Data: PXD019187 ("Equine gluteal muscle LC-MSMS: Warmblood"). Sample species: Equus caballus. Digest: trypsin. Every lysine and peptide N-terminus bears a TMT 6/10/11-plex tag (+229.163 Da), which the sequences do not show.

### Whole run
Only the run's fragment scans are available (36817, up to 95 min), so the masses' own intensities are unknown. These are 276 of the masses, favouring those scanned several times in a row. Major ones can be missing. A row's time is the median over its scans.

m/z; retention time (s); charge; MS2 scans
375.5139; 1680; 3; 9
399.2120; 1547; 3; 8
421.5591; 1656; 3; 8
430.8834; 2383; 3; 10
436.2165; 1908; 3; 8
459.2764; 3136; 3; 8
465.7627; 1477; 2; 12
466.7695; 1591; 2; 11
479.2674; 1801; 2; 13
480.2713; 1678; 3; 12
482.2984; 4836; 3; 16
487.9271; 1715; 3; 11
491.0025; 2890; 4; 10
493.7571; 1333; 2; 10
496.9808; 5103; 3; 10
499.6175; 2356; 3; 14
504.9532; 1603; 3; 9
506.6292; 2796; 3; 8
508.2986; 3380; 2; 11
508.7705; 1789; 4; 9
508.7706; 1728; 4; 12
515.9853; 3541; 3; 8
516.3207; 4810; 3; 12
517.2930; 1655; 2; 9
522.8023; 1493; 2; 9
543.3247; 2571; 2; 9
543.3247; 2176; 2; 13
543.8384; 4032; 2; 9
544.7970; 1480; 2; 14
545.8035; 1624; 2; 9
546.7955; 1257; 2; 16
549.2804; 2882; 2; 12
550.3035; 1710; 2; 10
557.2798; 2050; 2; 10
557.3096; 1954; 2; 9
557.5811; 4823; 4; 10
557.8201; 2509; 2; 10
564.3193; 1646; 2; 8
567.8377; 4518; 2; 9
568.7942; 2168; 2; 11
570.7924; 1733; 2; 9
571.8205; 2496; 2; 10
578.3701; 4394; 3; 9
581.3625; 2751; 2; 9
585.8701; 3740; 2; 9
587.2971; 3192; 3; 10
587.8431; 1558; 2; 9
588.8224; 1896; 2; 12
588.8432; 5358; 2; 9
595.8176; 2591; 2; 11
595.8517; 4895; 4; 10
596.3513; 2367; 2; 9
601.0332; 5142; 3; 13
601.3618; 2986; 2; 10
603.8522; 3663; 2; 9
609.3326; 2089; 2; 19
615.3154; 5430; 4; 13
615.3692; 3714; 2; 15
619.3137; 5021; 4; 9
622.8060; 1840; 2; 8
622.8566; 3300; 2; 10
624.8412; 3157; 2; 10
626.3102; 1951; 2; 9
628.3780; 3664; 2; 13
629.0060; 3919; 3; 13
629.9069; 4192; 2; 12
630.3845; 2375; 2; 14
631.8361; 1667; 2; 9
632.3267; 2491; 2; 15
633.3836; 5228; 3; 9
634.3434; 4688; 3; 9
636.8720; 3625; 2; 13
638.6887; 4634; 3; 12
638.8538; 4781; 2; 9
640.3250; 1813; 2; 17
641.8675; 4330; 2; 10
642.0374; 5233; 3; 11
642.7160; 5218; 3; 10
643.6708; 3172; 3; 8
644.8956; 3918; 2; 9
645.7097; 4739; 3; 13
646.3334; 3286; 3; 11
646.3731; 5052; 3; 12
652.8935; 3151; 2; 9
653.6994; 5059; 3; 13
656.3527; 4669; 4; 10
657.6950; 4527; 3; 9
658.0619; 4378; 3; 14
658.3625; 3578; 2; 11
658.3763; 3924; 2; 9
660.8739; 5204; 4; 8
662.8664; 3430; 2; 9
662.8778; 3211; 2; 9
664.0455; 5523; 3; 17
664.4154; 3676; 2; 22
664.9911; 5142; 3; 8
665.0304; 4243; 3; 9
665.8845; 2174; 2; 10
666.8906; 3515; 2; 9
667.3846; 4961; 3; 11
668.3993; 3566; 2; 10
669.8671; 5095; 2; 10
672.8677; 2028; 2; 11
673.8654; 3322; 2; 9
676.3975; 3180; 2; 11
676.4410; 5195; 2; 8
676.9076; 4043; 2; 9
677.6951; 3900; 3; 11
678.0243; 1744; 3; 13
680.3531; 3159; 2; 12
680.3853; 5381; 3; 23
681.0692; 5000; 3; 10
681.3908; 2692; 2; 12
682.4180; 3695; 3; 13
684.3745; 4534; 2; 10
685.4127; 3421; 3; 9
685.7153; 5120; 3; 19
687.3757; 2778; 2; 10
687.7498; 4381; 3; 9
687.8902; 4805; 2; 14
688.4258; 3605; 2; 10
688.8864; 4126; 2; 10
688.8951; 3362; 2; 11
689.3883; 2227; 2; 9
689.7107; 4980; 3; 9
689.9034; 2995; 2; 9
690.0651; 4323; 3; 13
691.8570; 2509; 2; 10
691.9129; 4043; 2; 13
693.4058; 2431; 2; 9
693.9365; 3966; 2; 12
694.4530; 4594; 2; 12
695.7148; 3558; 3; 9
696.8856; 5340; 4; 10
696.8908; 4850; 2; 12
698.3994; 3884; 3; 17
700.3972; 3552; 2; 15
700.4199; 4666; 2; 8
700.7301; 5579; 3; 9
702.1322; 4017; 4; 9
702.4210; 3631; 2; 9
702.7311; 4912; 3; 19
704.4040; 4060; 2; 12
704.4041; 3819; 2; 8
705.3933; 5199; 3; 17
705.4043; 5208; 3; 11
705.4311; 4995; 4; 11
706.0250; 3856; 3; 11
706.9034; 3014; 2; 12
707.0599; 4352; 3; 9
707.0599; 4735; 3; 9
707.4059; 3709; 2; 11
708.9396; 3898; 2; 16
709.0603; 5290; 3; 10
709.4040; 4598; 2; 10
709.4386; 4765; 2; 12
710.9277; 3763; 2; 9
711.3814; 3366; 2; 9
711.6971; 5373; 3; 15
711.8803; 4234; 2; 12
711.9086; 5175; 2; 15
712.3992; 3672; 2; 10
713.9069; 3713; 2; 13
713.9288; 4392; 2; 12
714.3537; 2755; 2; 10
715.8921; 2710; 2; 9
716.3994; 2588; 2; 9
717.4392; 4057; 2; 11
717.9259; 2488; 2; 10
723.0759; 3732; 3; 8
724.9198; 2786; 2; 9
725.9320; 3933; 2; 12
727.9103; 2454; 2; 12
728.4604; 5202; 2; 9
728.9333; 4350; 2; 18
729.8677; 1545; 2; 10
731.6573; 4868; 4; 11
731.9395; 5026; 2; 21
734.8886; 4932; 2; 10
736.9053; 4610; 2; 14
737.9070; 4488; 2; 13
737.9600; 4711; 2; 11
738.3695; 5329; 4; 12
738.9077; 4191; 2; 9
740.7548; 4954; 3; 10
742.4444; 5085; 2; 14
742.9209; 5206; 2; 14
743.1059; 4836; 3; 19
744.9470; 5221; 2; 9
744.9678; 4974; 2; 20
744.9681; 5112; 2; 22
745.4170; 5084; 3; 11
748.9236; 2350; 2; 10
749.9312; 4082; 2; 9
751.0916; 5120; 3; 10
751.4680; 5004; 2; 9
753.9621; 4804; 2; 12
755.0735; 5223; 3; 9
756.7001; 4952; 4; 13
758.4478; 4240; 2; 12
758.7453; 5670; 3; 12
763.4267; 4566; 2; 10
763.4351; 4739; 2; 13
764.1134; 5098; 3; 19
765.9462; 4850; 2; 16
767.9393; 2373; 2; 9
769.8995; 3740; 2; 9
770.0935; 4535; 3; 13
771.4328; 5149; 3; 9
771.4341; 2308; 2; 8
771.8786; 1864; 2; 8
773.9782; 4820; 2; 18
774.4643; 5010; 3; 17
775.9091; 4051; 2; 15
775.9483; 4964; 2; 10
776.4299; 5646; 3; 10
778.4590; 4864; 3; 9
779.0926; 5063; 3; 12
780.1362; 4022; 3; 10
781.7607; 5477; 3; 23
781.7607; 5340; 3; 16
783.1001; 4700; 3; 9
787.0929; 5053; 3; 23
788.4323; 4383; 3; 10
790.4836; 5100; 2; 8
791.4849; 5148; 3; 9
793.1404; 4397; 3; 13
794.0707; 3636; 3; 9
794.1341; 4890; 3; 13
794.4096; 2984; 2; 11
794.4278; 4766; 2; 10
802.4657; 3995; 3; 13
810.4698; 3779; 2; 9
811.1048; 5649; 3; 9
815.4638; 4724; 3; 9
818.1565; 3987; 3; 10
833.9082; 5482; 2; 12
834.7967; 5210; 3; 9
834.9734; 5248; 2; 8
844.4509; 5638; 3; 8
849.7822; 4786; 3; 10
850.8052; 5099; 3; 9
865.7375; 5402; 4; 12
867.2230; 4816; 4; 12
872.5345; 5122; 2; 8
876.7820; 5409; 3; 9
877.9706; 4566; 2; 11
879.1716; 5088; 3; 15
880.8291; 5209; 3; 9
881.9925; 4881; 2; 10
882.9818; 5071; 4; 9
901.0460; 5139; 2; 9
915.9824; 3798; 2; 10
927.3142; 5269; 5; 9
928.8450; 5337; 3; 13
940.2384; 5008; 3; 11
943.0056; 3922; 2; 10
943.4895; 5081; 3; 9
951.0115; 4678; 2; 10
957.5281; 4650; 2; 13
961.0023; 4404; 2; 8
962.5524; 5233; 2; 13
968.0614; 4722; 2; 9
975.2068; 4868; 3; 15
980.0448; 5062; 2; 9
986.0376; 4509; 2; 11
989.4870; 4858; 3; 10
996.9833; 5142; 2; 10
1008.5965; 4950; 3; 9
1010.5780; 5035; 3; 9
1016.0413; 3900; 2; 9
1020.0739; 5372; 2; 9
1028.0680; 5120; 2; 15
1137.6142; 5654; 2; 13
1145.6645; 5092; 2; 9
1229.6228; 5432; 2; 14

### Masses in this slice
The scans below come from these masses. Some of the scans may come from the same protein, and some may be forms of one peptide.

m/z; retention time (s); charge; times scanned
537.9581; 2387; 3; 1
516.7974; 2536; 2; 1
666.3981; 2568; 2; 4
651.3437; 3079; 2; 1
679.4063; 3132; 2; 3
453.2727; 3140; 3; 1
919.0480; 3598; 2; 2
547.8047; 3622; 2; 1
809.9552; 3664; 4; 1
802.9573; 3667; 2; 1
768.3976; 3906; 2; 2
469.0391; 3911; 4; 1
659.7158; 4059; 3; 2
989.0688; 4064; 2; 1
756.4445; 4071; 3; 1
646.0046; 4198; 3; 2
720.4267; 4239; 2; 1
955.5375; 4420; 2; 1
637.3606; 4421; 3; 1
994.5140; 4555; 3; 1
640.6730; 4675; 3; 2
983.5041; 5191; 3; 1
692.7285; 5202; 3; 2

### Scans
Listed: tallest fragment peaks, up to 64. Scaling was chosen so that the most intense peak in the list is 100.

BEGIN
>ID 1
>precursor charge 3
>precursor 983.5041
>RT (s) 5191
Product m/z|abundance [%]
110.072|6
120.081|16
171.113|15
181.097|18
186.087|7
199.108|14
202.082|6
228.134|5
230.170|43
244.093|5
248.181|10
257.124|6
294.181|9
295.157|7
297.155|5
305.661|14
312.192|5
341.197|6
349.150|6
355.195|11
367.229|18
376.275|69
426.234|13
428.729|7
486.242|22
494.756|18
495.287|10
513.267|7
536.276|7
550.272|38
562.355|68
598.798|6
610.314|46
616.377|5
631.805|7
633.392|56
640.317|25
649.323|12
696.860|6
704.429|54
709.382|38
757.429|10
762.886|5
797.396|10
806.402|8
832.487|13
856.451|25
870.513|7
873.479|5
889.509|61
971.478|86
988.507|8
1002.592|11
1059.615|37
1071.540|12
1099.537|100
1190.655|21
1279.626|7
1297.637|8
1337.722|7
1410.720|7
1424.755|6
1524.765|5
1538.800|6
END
Best hit: HQDVFDQPTLNSFMGLGQAAWK [almost certain]
Source protein: Fumarylacetoacetase (FAH, A0A9L0TTK0)
Peak labels: b7 1099.537 | b6 971.478 | y1 376.275 | y2 562.355 | y6 889.509 | y3 633.392 | y4 704.429 | b3 610.314 | intact tag 230.170 | b7²⁺ 550.272 | b4 709.382 | y8 1059.615 | b5 856.451 | b9-H2O²⁺ 640.317 | b6²⁺ 486.242 | y9 1190.655 | internal PT-H2O 181.097 | b1 367.229 | imm(F) 120.081 | internal GL 171.113 | internal PT 199.108 | b3²⁺ 305.661 | internal PTLN 426.234 | y5 832.487 | a7 1071.540 | b9²⁺ 649.323 | y7 1002.592 | b4²⁺ 355.195 | b2 495.287 | b12-H2O²⁺ 797.396 | internal PTL-H2O 294.181 | b9 1297.637 | b12²⁺ 806.402 | internal PTLNS 513.267 | y10 1337.722 | b10 1410.720 | internal GQ 186.087 | b9-H2O 1279.626 | b5²⁺ 428.729 | b10-H2O²⁺ 696.860 | b8²⁺ 598.798 | internal NS 202.082 | imm(H) 110.072 | internal GQA 257.124 | y12 1538.800 | internal NSF 349.150 | y11 1424.755 | internal QD 244.093 | internal LN 228.134 | internal PTL 312.192 | b11²⁺ 762.886 | b11 1524.765

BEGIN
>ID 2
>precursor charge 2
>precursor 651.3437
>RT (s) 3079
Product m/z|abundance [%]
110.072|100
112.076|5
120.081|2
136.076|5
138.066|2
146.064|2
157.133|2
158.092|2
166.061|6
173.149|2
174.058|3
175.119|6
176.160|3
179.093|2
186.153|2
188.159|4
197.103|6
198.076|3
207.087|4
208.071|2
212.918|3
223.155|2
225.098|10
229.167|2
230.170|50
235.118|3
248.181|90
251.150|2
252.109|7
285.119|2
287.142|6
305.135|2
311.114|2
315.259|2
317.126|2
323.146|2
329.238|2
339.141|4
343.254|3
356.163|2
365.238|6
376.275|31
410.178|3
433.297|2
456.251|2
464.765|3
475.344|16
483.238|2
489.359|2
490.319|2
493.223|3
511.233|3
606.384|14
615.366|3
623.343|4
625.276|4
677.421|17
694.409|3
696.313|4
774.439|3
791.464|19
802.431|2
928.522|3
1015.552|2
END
Best hit: GSM[Oxidation]EFEK [less likely]
Source protein: FACT complex subunit SSRP1 (SSRP1, A0A9L0TSM2), if the peptide is right
Peak labels: intact tag 230.170 | y1 376.275 | imm(F) 120.081

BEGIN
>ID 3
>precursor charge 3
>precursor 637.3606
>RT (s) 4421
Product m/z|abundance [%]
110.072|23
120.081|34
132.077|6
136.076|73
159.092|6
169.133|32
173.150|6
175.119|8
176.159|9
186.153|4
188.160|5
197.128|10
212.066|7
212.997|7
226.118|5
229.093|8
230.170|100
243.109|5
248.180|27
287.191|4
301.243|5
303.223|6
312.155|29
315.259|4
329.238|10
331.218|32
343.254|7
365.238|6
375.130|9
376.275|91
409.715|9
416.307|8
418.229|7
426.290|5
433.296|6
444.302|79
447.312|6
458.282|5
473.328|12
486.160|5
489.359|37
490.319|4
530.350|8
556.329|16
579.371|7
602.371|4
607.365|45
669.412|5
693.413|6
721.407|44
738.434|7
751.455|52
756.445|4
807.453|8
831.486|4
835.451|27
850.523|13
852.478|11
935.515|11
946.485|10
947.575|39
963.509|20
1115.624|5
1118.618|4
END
Best hit: TLYNNQPVDFLK [almost certain]
Source protein: Bleomycin hydrolase (BLMH, A0A9L0SFE8)
Peak labels: intact tag 230.170 | y1 376.275 | b2 444.302 | imm(Y) 136.076 | y4 751.455 | b3 607.365 | b4 721.407 | y6 947.575 | y2 489.359 | imm(F) 120.081 | internal PV-CO 169.133 | b1 331.218 | internal PVD 312.155 | b5 835.451 | b6 963.509 | y5 850.523 | a6 935.515 | b6-NH3 946.485 | internal PV 197.128 | a5 807.453 | a2 416.307 | internal NN 229.093 | a3 579.371 | a1 303.223 | a4 693.413 | internal QP 226.118 | b2-H2O 426.290 | internal NQ 243.109

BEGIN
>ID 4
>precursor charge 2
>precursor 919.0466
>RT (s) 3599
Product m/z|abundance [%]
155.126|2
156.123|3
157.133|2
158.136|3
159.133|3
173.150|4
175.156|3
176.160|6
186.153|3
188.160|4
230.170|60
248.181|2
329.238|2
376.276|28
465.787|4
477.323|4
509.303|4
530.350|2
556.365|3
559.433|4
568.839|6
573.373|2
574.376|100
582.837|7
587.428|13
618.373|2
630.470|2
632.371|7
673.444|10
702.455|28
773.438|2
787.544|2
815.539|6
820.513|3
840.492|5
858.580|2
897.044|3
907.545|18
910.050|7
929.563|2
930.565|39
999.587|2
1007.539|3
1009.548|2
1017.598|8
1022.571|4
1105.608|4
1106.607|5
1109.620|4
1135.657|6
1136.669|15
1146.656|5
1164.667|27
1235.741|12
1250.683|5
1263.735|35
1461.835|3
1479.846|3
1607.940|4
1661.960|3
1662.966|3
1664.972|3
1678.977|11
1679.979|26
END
Best hit: KDIDSFVPTK [almost certain]
Source protein: Acetyltransferase component of pyruvate dehydrogenase complex (DLAT, A0A9L0TBB9)
Peak labels: y3 574.376 | intact tag 230.170 | b4 930.565 | b7 1263.735 | y1 376.276 | b2 702.455 | b6 1164.667 | y6 907.545 | a6 1136.669 | b1 587.428 | a7 1235.741 | y4 673.444 | b5 1017.598 | b6²⁺ 582.837 | b7²⁺ 632.371 | parent-H2O²⁺ 910.050 | y8 1135.657 | b3 815.539 | b6-H2O 1146.656 | y9 1250.683 | y7 1022.571 | a1 559.433 | b5²⁺ 509.303 | y2 477.323 | y3-H2O 556.365 | y5 820.513 | b9 1461.835 | b5-H2O 999.587 | a3 787.544

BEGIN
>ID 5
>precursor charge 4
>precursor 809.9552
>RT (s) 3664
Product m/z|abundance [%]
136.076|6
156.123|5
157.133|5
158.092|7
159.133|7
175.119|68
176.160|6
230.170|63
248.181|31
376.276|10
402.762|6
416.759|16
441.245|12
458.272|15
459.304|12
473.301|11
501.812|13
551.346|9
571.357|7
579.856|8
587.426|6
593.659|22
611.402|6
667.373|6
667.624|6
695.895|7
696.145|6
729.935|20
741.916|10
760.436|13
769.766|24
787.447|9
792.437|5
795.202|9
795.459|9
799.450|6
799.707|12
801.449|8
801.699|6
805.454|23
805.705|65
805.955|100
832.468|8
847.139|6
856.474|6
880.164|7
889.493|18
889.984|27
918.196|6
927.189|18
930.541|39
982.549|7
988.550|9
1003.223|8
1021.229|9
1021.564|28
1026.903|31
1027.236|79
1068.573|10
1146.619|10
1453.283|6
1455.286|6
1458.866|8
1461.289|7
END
Best hit: KMNLGVGAYRDDNGKPYVLPSVR [almost certain]
Source protein: Aspartate aminotransferase, mitochondrial (GOT2, P08907)
Peak labels: parent-NH3⁴⁺ iso1 805.955 | y1 175.119 | parent-NH3⁴⁺ 805.705 | intact tag 230.170 | y8 930.541 | b22³⁺ 1021.564 | b12²⁺ 889.984 | b15³⁺ 769.766 | parent-H2O⁴⁺ 805.454 | b12³⁺ 593.659 | y11²⁺ 729.935 | b18³⁺ 889.493 | b19³⁺ 927.189 | b3²⁺ 416.759 | y4 458.272 | b5²⁺ 501.812 | y4-NH3 441.245 | b4²⁺ 473.301 | y19²⁺ 1146.619 | y17²⁺ 1068.573 | y12²⁺ 787.447 | b6²⁺ 551.346 | b21³⁺ 988.550 | y11 1458.866 | b11²⁺ 832.468 | b7²⁺ 579.856 | y5 571.357 | y1-NH3 158.092 | imm(Y) 136.076 | b1 587.426 | b17³⁺ 856.474

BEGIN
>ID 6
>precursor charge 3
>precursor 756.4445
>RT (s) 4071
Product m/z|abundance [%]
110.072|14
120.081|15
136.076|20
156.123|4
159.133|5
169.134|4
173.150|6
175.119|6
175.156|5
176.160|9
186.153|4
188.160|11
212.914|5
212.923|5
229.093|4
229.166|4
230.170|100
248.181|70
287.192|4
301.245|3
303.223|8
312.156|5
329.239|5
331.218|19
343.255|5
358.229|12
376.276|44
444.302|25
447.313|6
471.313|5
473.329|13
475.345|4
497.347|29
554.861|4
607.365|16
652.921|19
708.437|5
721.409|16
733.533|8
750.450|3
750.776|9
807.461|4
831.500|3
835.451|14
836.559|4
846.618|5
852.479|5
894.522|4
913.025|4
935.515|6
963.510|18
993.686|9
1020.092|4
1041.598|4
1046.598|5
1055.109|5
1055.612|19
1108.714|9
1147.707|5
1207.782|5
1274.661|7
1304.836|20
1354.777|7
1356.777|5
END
Compared with scan 3, this peptide measures about 357.25 Da heavier. The peaks in common include that scan's b1, b2, b3, b4, b5, b6 and y1. Shifted by that mass: scan 3's y2 to 846.618 (y3 here), y4 to 1108.714 (y5 here), y5 to 1207.782 (y6 here), y6 to 1304.836 (y7 here).
Best hit: TLYNNQPVDFLKK [almost certain]
Source protein: Bleomycin hydrolase (BLMH, A0A9L0SFE8)
Peak labels: intact tag 230.170 | y1 376.276 | y4²⁺ 497.347 | b2 444.302 | y7 1304.836 | imm(Y) 136.076 | b1 331.218 | y7²⁺ 652.921 | b6 963.510 | b3 607.365 | b4 721.409 | imm(F) 120.081 | b5 835.451 | parent-NH3³⁺ 750.776 | y5 1108.714 | y4 993.686 | y2 733.533 | a1 303.223 | b9 1274.661 | a6 935.515 | internal PVD 312.156 | y3 846.618 | y6 1207.782 | y8-NH3²⁺ 708.437 | y5²⁺ 554.861 | internal NN 229.093 | a5 807.461 | parent-H2O³⁺ 750.450

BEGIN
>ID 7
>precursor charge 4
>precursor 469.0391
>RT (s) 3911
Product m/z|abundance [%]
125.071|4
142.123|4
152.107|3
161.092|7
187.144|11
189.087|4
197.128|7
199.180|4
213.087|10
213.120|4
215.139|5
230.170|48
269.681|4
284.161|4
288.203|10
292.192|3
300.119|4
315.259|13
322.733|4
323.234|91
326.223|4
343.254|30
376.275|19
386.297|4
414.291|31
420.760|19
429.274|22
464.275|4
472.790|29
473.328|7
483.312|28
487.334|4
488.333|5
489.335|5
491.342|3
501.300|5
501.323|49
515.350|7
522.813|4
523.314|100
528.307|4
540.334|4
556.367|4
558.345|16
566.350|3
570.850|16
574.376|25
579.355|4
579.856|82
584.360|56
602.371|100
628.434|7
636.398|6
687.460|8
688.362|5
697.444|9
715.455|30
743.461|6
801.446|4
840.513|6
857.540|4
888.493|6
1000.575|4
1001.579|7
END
Best hit: IASTILTSPDLRK [almost certain]
Source protein: Aspartate aminotransferase, mitochondrial (GOT2, P08907)
Peak labels: b4 602.371 | y7²⁺ 523.314 | y3²⁺ 323.234 | y8²⁺ 579.856 | b4-H2O 584.360 | b3 501.323 | intact tag 230.170 | b2 414.291 | b5 715.455 | b1 343.254 | y6²⁺ 472.790 | b3-H2O 483.312 | a4 574.376 | y5²⁺ 429.274 | y1 376.275 | y5-NH3²⁺ 420.760 | y8-H2O²⁺ 570.850 | a1 315.259 | internal TI-CO 187.144 | internal PD 213.087 | b5-H2O 697.444 | a5 687.460 | y2-NH3 515.350 | a3 473.328 | y3-NH3 628.434 | internal TI-H2O 197.128 | internal ST-CO 161.092 | y4-NH3 743.461 | y9²⁺ 636.398 | y5-NH3 840.513 | internal TI 215.139 | internal ST 189.087 | y5 857.540 | y6-NH3²⁺ 464.275 | internal SPD 300.119 | a2 386.297

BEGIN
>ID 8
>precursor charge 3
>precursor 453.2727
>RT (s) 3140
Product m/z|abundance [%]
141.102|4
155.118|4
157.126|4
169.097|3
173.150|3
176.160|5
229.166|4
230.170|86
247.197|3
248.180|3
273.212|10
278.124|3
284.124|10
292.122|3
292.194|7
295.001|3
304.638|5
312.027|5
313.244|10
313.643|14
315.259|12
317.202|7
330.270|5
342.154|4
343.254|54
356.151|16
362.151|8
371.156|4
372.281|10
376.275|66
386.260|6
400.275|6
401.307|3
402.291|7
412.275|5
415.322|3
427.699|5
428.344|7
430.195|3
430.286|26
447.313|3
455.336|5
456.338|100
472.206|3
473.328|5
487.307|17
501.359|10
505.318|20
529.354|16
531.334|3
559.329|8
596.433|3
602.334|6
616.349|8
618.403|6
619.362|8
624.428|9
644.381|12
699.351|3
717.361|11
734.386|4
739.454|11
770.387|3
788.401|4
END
Best hit: LLPADNEK [almost certain]
Source protein: Acetyltransferase component of pyruvate dehydrogenase complex (DLAT, A0A9L0TBB9)
Peak labels: b2 456.338 | intact tag 230.170 | y1 376.275 | b1 343.254 | y2 505.318 | y2-H2O 487.307 | a1 315.259 | y4-NH3 717.361 | b5 739.454 | internal PAD 284.124 | b4 624.428 | y3 619.362 | a2 428.344 | y3-NH3 602.334 | y4 734.386 | y5-NH3 788.401 | internal PA-CO 141.102 | a4 596.433 | internal PA 169.097

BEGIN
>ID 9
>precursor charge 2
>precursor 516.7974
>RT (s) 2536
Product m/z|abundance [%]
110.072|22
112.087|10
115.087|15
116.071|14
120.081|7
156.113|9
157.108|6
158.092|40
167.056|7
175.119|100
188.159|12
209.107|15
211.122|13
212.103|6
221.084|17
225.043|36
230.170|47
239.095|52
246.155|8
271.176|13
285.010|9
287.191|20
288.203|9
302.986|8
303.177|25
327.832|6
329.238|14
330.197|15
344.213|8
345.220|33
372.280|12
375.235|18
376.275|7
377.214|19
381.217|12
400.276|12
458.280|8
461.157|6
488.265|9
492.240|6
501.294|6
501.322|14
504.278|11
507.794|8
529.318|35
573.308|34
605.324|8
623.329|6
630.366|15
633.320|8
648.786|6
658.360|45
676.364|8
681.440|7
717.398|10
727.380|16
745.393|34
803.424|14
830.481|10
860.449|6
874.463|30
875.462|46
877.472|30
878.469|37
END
Best hit: GIEESLR [almost certain]
Source protein: Hydroxyacyl-coenzyme A dehydrogenase, mitochondrial (HADH, A0A9L0SG04)
Peak labels: y1 175.119 | intact tag 230.170 | b4 658.360 | y1-NH3 158.092 | b3 529.318 | b5 745.393 | b1 287.191 | y3 375.235 | b5-H2O 727.380 | a4 630.366 | a3 501.322 | y2-NH3 271.176 | b2 400.276 | a2 372.280 | y4 504.278 | imm(R-NH3) 112.087 | a5 717.398 | y2 288.203 | y5 633.320 | parent-H2O²⁺ 507.794 | y1-H2O 157.108

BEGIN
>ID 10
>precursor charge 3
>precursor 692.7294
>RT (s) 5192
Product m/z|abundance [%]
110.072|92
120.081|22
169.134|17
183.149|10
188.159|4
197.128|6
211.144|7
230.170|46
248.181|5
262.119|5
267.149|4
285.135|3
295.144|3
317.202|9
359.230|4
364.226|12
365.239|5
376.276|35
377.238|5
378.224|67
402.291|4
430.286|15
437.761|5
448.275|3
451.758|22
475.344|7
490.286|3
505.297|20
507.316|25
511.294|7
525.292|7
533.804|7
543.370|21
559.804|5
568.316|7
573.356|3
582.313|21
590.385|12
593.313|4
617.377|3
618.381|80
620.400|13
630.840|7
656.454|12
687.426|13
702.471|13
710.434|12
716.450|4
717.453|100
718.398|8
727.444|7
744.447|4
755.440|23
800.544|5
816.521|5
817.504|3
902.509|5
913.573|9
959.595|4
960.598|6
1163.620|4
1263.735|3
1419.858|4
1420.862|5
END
Best hit: FAGLHFFNPVPLMK [almost certain]
Source protein: Hydroxyacyl-coenzyme A dehydrogenase, mitochondrial (HADH, A0A9L0SG04)
Peak labels: y4 717.453 | imm(H) 110.072 | b4 618.381 | b5²⁺ 378.224 | intact tag 230.170 | y1 376.276 | y2 507.316 | b5 755.440 | b6²⁺ 451.758 | imm(F) 120.081 | b8²⁺ 582.313 | b3 505.297 | internal PV-CO 169.134 | y3 620.400 | a4 590.385 | internal PL-CO 183.149 | y6 913.573 | internal PL 211.144 | a5 727.444 | b9²⁺ 630.840 | b7²⁺ 525.292 | internal PV 197.128 | internal FN 262.119 | y5 816.521 | b1 377.238 | b6 902.509 | internal FF-CO 267.149 | y4²⁺ 359.230 | b8 1163.620 | internal FF 295.144 | y2-NH3 490.286 | b2 448.275 | internal HF 285.135

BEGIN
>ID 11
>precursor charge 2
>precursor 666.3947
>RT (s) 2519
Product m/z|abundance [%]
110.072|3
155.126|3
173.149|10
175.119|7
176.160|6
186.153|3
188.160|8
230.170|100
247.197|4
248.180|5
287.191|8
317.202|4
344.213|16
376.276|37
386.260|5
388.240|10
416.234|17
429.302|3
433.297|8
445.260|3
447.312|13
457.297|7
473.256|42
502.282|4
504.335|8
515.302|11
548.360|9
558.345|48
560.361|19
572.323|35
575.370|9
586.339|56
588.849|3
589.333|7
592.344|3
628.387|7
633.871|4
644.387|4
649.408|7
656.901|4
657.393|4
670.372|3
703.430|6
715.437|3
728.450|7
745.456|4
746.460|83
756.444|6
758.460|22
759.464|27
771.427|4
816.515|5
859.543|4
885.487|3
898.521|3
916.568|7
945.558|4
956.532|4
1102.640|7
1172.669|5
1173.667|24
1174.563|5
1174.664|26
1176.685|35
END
Best hit: GEGIPTTAK [almost certain]
Source protein: Voltage-dependent L-type calcium channel subunit alpha (CACNA1S, A0A9L0TDV1)
Peak labels: intact tag 230.170 | y5 746.460 | b4 586.339 | a4 558.345 | b3 473.256 | y1 376.276 | b2 416.234 | y2 447.312 | a2 388.240 | y3 548.360 | b1 287.191 | y5-H2O 728.450 | y7 916.568 | y4 649.408 | parent-H2O²⁺ 657.393 | y6 859.543 | b8 956.532 | y2-H2O 429.302 | a3 445.260 | b7 885.487

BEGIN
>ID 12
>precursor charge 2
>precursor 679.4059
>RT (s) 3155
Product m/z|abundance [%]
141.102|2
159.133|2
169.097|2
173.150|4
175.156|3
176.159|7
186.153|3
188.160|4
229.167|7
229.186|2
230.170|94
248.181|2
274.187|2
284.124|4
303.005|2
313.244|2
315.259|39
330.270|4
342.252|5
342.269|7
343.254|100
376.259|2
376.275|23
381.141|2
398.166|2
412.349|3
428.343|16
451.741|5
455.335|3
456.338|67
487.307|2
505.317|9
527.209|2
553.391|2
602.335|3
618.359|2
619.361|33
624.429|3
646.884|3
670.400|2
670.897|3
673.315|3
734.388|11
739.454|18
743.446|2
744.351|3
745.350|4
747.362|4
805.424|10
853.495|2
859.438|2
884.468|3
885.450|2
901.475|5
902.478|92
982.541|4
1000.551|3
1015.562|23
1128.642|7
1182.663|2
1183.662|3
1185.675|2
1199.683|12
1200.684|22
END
Same neutral mass as scan 8, at another charge and at about the same time. Recurring here: that scan's b1, b2, b4, b5, y1, y2, y3 and y4.
Best hit: LLPADNEK [almost certain]
Source protein: Acetyltransferase component of pyruvate dehydrogenase complex (DLAT, A0A9L0TBB9)
Peak labels: b1 343.254 | intact tag 230.170 | y6 902.478 | b2 456.338 | a1 315.259 | y3 619.361 | y7 1015.562 | y1 376.275 | b5 739.454 | a2 428.343 | y4 734.388 | y5 805.424 | y2 505.317 | y6²⁺ 451.741 | b7 982.541 | internal PAD 284.124 | parent-NH3²⁺ 670.897 | y6-H2O 884.468 | b4 624.429 | y3-NH3 602.335 | internal PA-CO 141.102 | internal PADNE 527.209 | y6-NH3 885.450 | internal PA 169.097 | b6 853.495 | internal PADN 398.166 | parent-H2O²⁺ 670.400 | b3 553.391 | y2-H2O 487.307

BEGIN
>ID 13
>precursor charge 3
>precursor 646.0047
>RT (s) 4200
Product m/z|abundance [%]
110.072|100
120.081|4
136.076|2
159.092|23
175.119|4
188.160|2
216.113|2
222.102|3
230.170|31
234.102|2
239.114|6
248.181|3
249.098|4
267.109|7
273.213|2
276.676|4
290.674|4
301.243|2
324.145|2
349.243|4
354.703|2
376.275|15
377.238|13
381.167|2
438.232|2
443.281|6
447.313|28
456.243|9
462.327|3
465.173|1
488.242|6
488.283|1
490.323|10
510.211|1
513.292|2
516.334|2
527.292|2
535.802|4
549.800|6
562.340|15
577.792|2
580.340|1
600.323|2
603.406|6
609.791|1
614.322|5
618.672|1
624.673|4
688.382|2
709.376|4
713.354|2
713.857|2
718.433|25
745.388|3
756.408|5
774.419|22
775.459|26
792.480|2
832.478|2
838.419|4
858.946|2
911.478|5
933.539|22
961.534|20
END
Best hit: FILDGWHEM[Oxidation]DAK [almost certain]
Source protein: Hydroxyacyl-coenzyme A dehydrogenase, mitochondrial (HADH, A0A9L0SG04)
Peak labels: imm(H) 110.072 | intact tag 230.170 | y2 447.313 | b5 775.459 | b4 718.433 | imm(W) 159.092 | y5-CH4SO 774.419 | a6 933.539 | b6 961.534 | y1 376.275 | y3 562.340 | b1 377.238 | b2 490.323 | y6-CH4SO²⁺ 456.243 | internal HE 267.109 | b7²⁺ 549.800 | b3 603.406 | y6²⁺ 488.242 | internal HE-CO 239.114 | y6-CH4SO 911.478 | b8²⁺ 614.322 | y4 709.376 | a1 349.243 | y5 838.419 | imm(F) 120.081 | parent-CH4SO³⁺ 624.673 | internal HE-H2O 249.098 | a2 462.327 | internal GWH 381.167 | y8-CH4SO²⁺ 577.792 | internal WH 324.145 | internal GWHE 510.211 | y8²⁺ 609.791

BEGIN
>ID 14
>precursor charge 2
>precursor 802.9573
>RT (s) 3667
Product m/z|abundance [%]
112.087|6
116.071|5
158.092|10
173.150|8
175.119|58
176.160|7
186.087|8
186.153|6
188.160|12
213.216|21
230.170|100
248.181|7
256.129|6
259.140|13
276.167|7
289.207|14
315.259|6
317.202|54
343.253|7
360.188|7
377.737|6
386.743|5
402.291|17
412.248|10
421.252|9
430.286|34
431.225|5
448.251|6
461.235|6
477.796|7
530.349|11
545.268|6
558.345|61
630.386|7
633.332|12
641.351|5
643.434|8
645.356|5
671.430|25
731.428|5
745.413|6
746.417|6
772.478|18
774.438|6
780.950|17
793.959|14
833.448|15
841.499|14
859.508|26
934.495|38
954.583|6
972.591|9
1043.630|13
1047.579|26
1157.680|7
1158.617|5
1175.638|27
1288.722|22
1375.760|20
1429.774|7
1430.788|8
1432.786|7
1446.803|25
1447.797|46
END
Best hit: SLQITSIANATTR [almost certain]
Source protein: Hydroxyacyl-coenzyme A dehydrogenase, mitochondrial (HADH, A0A9L0SG04)
Peak labels: intact tag 230.170 | b3 558.345 | y1 175.119 | b1 317.202 | y9 934.495 | b2 430.286 | y11 1175.638 | y10 1047.579 | b6 859.508 | b4 671.430 | y12 1288.722 | b5 772.478 | a2 402.291 | y8 833.448 | parent-H2O²⁺ 793.959 | a1 289.207 | b6-H2O 841.499 | b8 1043.630 | y2-NH3 259.140 | y6 633.332 | a3 530.349 | y1-NH3 158.092 | b7 972.591 | a4 643.434 | internal AN 186.087 | b9 1157.680 | y3-NH3 360.188 | y2 276.167 | y7 746.417 | y5-NH3 545.268 | b7-H2O 954.583 | imm(R-NH3) 112.087 | y4 448.251 | y4-NH3 431.225 | y11-NH3 1158.617

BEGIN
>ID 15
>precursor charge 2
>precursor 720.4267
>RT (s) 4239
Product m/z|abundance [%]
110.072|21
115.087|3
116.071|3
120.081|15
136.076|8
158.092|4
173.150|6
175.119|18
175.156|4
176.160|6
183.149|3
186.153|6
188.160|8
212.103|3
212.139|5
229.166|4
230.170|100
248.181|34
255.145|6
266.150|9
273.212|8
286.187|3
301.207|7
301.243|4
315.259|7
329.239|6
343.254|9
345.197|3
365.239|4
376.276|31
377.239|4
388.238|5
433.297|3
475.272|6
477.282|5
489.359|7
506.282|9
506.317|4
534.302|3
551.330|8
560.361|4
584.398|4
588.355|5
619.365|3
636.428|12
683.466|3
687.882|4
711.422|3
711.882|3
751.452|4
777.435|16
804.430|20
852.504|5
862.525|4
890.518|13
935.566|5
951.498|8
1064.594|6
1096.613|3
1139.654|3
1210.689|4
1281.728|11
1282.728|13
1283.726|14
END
Best hit: ASSLTDFIK [almost certain]
Source protein: Laminin subunit alpha-2 (LAMA2, A0A9L0S8T8)
Peak labels: intact tag 230.170 | y1 376.276 | b6 804.430 | imm(F) 120.081 | y3 636.428 | a1 273.212 | b7 951.498 | b1 301.207 | y2 489.359 | b3 475.272 | b4 588.355 | b2 388.238 | y5 852.504 | y4 751.452 | a4 560.361 | y8 1139.654 | parent-H2O²⁺ 711.422

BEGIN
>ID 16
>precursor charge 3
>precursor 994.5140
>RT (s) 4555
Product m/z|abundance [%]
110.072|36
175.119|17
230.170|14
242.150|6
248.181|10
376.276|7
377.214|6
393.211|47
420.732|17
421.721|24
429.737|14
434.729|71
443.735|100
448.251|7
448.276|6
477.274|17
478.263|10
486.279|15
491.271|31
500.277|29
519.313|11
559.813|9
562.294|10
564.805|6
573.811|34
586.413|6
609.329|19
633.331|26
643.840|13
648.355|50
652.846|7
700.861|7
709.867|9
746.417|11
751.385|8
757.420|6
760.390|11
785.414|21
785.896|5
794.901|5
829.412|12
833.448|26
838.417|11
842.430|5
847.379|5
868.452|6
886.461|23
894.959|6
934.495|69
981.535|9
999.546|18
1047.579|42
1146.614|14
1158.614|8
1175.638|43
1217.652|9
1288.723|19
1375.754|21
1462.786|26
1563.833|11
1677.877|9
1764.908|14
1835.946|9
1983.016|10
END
Against scan 14, the neutral mass is about 1376.62 Da heavier. Recurring here: scan 14's y4, y6, y7, y8, y9, y10, y11 and y12.
Best hit: FAAEHTIFASNTSSLQITSIANATTR [almost certain]
Source protein: Hydroxyacyl-coenzyme A dehydrogenase, mitochondrial (HADH, A0A9L0SG04)
Peak labels: b6²⁺ 443.735 | b6-H2O²⁺ 434.729 | y9 934.495 | b4 648.355 | b5²⁺ 393.211 | y11 1175.638 | y10 1047.579 | imm(H) 110.072 | b8²⁺ 573.811 | b7-H2O²⁺ 491.271 | b7²⁺ 500.277 | y8 833.448 | y6 633.331 | y14 1462.786 | b6 886.461 | b5 785.414 | y13 1375.754 | b9²⁺ 609.329 | y12 1288.723 | b7 999.546 | y1 175.119 | y17 1764.908 | intact tag 230.170 | b8 1146.614 | b10-H2O²⁺ 643.840 | y15 1563.833 | b14-H2O²⁺ 838.417 | b3 519.313 | b12²⁺ 760.390 | y7 746.417 | y19 1983.016 | y5 562.294 | b9 1217.652 | y18 1835.946 | b7-H2O 981.535 | y16 1677.877 | b11²⁺ 709.867 | b12-H2O²⁺ 751.385 | y11-NH3 1158.614 | y4 448.251 | b11-H2O²⁺ 700.861 | b10²⁺ 652.846 | a5 757.420 | b8-H2O²⁺ 564.805 | b2 448.276 | internal LQ 242.150 | b6-H2O 868.452 | y3 377.214 | b15-H2O²⁺ 894.959 | b13-H2O²⁺ 794.901

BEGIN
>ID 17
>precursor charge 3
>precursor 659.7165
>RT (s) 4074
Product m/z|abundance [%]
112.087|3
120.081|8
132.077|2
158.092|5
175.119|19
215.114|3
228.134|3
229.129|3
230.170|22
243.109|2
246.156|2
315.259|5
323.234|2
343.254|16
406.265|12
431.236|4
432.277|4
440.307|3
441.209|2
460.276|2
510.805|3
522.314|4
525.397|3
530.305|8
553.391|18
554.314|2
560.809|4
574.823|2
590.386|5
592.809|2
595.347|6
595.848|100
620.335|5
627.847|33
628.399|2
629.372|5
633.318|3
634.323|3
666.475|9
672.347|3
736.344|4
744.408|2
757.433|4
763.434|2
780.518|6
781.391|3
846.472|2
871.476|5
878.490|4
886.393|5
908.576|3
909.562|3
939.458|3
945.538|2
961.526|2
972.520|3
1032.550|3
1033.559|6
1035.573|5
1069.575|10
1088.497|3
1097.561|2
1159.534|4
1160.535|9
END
Best hit: LPILNQPTNQVVANAR [almost certain]
Source protein: Perilipin-2 (PLIN2, A0A9L0SIZ7)
Peak labels: intact tag 230.170 | y1 175.119 | b3 553.391 | b1 343.254 | y10 1069.575 | b4 666.475 | y5 530.305 | b5 780.518 | y6 629.372 | y8 871.476 | y1-NH3 158.092 | a1 315.259 | y7 757.433 | y4 431.236 | b2 440.307 | a3 525.397 | y2-NH3 229.129 | b6 908.576 | y9 972.520 | imm(R-NH3) 112.087 | internal NQPT 441.209 | y2 246.156

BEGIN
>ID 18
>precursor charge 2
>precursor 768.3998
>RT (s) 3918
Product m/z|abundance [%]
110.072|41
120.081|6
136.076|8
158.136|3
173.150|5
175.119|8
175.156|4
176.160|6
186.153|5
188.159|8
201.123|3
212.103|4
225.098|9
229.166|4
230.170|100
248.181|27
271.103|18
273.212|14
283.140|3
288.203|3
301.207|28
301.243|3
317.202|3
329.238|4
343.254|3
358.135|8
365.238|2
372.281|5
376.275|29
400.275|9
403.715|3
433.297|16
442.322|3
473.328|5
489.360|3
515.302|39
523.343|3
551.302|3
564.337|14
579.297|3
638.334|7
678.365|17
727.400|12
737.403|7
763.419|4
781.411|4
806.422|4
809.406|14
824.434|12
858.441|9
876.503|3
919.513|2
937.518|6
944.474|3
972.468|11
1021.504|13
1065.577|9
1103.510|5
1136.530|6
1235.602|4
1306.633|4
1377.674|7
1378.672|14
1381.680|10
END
Best hit: AVDYMYMGK [almost certain]
Source protein: 15-oxoprostaglandin 13-reductase (PTGR3, F6W1Z7)
Peak labels: intact tag 230.170 | b3 515.302 | y1 376.275 | b1 301.207 | b4 678.365 | y2 433.297 | b5 809.406 | a1 273.212 | y3 564.337 | y6 1021.504 | y4 727.400 | b6 972.468 | b2 400.275 | y5 858.441 | imm(Y) 136.076 | y7 1136.530 | a2 372.281 | b7 1103.510 | y8 1235.602 | a5 781.411 | a6 944.474
Likely co-fragmented peptide: SFSSVSLQLSHD (2+), giving y2 271.103 | y3 358.135 | b3 551.302 | b4 638.334 | b5 737.403 | b6 824.434 | b7 937.518 | b8 1065.577

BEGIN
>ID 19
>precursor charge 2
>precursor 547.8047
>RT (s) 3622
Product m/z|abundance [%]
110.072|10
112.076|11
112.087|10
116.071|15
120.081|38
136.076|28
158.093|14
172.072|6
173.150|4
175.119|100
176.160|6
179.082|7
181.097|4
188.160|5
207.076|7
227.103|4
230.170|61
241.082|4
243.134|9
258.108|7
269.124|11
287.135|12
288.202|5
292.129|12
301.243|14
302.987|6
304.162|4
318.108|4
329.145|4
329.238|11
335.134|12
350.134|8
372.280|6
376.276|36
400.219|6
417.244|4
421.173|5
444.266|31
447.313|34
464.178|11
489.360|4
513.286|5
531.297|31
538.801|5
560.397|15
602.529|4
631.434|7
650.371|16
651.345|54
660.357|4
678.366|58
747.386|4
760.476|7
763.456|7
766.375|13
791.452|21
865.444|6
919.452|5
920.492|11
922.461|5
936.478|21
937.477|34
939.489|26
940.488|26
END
Best hit: VDSFLER [almost certain]
Source protein: Voltage-dependent L-type calcium channel subunit alpha (CACNA1S, A0A9L0TDV1)
Peak labels: y1 175.119 | intact tag 230.170 | b4 678.366 | y5 651.345 | imm(F) 120.081 | b3 531.297 | b2 444.266 | b5 791.452 | a4 650.371 | a1 301.243 | y1-NH3 158.093 | y6 766.375 | y2-NH3 287.135 | b1 329.238 | b6 920.492 | imm(R-NH3) 112.087 | internal LE 243.134 | internal DSF 350.134 | a5 763.456 | y3-NH3 400.219 | b3-H2O 513.286 | parent-H2O²⁺ 538.801 | y3 417.244 | y2 304.162 | b4-H2O 660.357

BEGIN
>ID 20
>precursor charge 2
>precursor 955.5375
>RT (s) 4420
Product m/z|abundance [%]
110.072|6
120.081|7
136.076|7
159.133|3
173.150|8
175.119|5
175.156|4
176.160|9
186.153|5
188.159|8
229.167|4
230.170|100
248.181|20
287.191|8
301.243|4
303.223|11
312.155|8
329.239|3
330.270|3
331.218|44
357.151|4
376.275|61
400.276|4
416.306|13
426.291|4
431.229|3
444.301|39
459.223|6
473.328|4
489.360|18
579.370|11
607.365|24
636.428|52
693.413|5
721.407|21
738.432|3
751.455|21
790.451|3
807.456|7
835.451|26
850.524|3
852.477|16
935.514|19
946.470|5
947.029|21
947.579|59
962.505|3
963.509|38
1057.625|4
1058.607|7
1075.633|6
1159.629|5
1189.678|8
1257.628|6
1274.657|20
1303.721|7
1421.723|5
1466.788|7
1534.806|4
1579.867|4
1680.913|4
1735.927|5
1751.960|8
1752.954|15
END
Same neutral mass as scan 3, at another charge and at about the same time. Recurring here: that scan's b4, b5, b6, y1, y2, y4, y5 and y6.
Best hit: TLYNNQPVDFLK [almost certain]
Source protein: Bleomycin hydrolase (BLMH, A0A9L0SFE8)
Peak labels: intact tag 230.170 | y1 376.275 | y6 947.579 | y3 636.428 | b1 331.218 | b2 444.301 | b6 963.509 | b5 835.451 | b3 607.365 | parent-NH3²⁺ 947.029 | b4 721.407 | y4 751.455 | b9 1274.657 | a6 935.514 | y2 489.360 | a2 416.306 | a1 303.223 | a3 579.370 | internal PVD 312.155 | y8 1189.678 | y10 1466.788 | a5 807.456 | y7-NH3 1058.607 | imm(Y) 136.076 | y9 1303.721 | imm(F) 120.081 | b9-NH3 1257.628 | internal PVDF 459.223 | y7 1075.633 | a4 693.413 | b10 1421.723 | b8 1159.629 | y11 1579.867 | b11 1534.806 | y7-H2O 1057.625 | internal NNQ 357.151 | b2-H2O 426.291 | y5 850.524

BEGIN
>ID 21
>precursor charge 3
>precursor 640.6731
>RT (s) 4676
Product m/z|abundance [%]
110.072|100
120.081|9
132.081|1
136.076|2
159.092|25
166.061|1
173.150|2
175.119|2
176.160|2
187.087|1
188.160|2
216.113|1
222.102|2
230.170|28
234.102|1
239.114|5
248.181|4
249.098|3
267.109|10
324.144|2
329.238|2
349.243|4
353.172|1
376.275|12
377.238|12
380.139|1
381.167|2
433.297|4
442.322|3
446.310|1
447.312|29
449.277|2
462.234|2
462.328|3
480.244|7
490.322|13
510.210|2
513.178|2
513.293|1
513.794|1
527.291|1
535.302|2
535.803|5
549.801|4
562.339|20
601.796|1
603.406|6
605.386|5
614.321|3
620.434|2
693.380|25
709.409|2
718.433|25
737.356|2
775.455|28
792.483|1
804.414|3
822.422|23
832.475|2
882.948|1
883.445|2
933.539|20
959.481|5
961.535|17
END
Relative to scan 13, this peptide measures about 15.99 Da lighter. The peaks in common include that scan's b4, b5, b6, b7²⁺, b8²⁺, y1, y2 and y3. Moved by the same mass, divided by the ion's charge: scan 13's y4 to 693.380, y5 to 822.422, y6²⁺ to 480.244, y8²⁺ to 601.796.
Best hit: FILDGWHEMDAK [almost certain]
Source protein: Hydroxyacyl-coenzyme A dehydrogenase, mitochondrial (HADH, A0A9L0SG04)
Peak labels: imm(H) 110.072 | y2 447.312 | b5 775.455 | intact tag 230.170 | imm(W) 159.092 | y4 693.380 | b4 718.433 | y5 822.422 | a6 933.539 | y3 562.339 | b6 961.535 | b2 490.322 | y1 376.275 | b1 377.238 | internal HE 267.109 | imm(F) 120.081 | y6²⁺ 480.244 | b3 603.406 | internal HE-CO 239.114 | y6 959.481 | b7²⁺ 549.801 | a1 349.243 | y5-H2O 804.414 | internal HE-H2O 249.098 | b8²⁺ 614.321 | a2 462.328 | internal GWH 381.167 | internal HEMD 513.178 | b10²⁺ 737.356 | internal WH 324.144 | internal GWHE 510.210 | y8²⁺ 601.796

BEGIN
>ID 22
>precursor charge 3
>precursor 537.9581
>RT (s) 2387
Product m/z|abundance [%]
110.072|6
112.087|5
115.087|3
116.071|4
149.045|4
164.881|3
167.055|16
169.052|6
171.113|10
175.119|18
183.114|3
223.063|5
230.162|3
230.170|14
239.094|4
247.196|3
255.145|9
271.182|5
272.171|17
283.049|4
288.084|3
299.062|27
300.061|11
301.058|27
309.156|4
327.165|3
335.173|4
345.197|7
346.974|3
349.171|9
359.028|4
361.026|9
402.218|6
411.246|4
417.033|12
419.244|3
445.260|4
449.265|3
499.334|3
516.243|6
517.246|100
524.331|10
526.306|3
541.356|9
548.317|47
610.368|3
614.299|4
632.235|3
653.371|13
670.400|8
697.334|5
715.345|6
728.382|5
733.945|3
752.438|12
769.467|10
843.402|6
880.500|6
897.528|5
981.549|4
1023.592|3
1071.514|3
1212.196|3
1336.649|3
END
Best hit: DGDPTQVELRPR [almost certain]
Source protein: Voltage-dependent L-type calcium channel subunit alpha (CACNA1S, A0A9L0TDV1)
Peak labels: b3 517.246 | y9²⁺ 548.317 | y1 175.119 | y2 272.171 | intact tag 230.170 | y5-NH3 653.371 | y6-NH3 752.438 | y6 769.467 | y4-NH3 524.331 | y2-NH3 255.145 | y4 541.356 | y5 670.400 | b1 345.197 | b6 843.402 | b2 402.218 | b5 715.345 | y7-NH3 880.500 | imm(R-NH3) 112.087 | y7 897.528 | b5-H2O 697.334 | y4²⁺ 271.182 | internal PTQ-H2O 309.156 | y3-NH3 411.246 | y8-NH3 981.549 | b4 614.299 | b8 1071.514 | internal PTQ 327.165 | y7²⁺ 449.265

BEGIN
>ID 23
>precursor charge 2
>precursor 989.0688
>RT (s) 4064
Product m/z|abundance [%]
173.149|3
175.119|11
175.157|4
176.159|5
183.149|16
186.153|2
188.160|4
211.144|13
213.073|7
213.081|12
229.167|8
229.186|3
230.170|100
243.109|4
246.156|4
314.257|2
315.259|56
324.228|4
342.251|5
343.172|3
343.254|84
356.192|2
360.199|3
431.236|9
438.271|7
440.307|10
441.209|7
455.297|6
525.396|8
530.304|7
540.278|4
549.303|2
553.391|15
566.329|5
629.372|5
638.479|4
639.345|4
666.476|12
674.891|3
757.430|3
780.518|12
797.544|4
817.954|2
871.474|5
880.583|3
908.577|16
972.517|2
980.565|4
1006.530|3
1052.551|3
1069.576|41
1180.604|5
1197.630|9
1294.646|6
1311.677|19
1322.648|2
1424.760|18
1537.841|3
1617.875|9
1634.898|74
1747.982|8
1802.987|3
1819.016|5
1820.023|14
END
Same neutral mass as scan 17, in a different charge state and at about the same time. Recurring here: that scan's y2, y4, y5, y6, y7, y8, y9 and y10.
Best hit: LPILNQPTNQVVANAR [almost certain]
Source protein: Perilipin-2 (PLIN2, A0A9L0SIZ7)
Peak labels: intact tag 230.170 | b1 343.254 | y15 1634.898 | a1 315.259 | y10 1069.576 | y12 1311.677 | y13 1424.760 | internal PI-CO 183.149 | b6 908.577 | b3 553.391 | internal PI 211.144 | b5 780.518 | b4 666.476 | y1 175.119 | b2 440.307 | y11 1197.630 | y4 431.236 | y15-NH3 1617.875 | a3 525.396 | y5 530.304 | internal NQPT 441.209 | internal PILN 438.271 | y12-NH3 1294.646 | internal PILNQ 566.329 | y11-NH3 1180.604 | y8 871.474 | y6 629.372 | parent-NH3²⁺ 980.565 | a4 638.479 | internal PIL 324.228 | internal NQ 243.109 | internal PTNQV 540.278 | internal PTNQVV 639.345 | y2 246.156 | y10-NH3 1052.551 | a6 880.583 | y3-NH3 343.172 | y7 757.430 | y3 360.199 | y14 1537.841 | y9 972.517 | internal LNQ 356.192 | y15²⁺ 817.954

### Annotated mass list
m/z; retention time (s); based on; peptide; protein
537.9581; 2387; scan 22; DGDPTQVELRPR; CACNA1S
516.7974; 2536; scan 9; GIEESLR; HADH
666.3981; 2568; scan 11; GEGIPTTAK; CACNA1S
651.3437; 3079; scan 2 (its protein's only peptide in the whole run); GSM[Oxidation]EFEK (only a guess); SSRP1, if the peptide is right (rests on one peptide)
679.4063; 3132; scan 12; LLPADNEK; DLAT
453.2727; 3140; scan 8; LLPADNEK; DLAT
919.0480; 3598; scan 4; KDIDSFVPTK; DLAT
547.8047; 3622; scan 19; VDSFLER; CACNA1S
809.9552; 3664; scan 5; KMNLGVGAYRDDNGKPYVLPSVR; GOT2
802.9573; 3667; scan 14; SLQITSIANATTR; HADH
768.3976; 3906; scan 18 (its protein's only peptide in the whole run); AVDYMYMGK; PTGR3 (rests on one peptide)
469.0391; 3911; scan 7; IASTILTSPDLRK; GOT2
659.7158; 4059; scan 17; LPILNQPTNQVVANAR; PLIN2
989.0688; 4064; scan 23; LPILNQPTNQVVANAR; PLIN2
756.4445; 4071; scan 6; TLYNNQPVDFLKK; BLMH
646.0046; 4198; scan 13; FILDGWHEM[Oxidation]DAK; HADH
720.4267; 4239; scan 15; ASSLTDFIK; LAMA2
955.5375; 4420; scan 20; TLYNNQPVDFLK; BLMH
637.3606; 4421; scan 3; TLYNNQPVDFLK; BLMH
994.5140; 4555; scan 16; FAAEHTIFASNTSSLQITSIANATTR; HADH
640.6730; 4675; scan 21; FILDGWHEMDAK; HADH
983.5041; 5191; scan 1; HQDVFDQPTLNSFMGLGQAAWK; FAH
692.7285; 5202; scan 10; FAGLHFFNPVPLMK; HADH

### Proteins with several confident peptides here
- Scans 3, 6 and 20: 2 peptides of Bleomycin hydrolase (BLMH, A0A9L0SFE8). These scans cover residues 445-457 of its 615 residues.
- Scans 4, 8 and 12: 2 peptides of Acetyltransferase component of pyruvate dehydrogenase complex (DLAT, A0A9L0TBB9). These scans cover residues 402-411 and 613-620 of its 663 residues.
- Scans 5 and 7: 2 peptides of Aspartate aminotransferase, mitochondrial (GOT2, P08907). These scans cover residues 30-52 and 297-309 of its 401 residues.
- Scans 9, 10, 13, 14, 16 and 21: 5 peptides of Hydroxyacyl-coenzyme A dehydrogenase, mitochondrial (HADH, A0A9L0SG04). These scans cover residues 49-55, 117-142, 146-159 and 252-263 of its 294 residues.
- Scans 11, 19 and 22: 3 peptides of Voltage-dependent L-type calcium channel subunit alpha (CACNA1S, A0A9L0TDV1). These scans cover residues 752-760, 1018-1029 and 1649-1655 of its 1913 residues.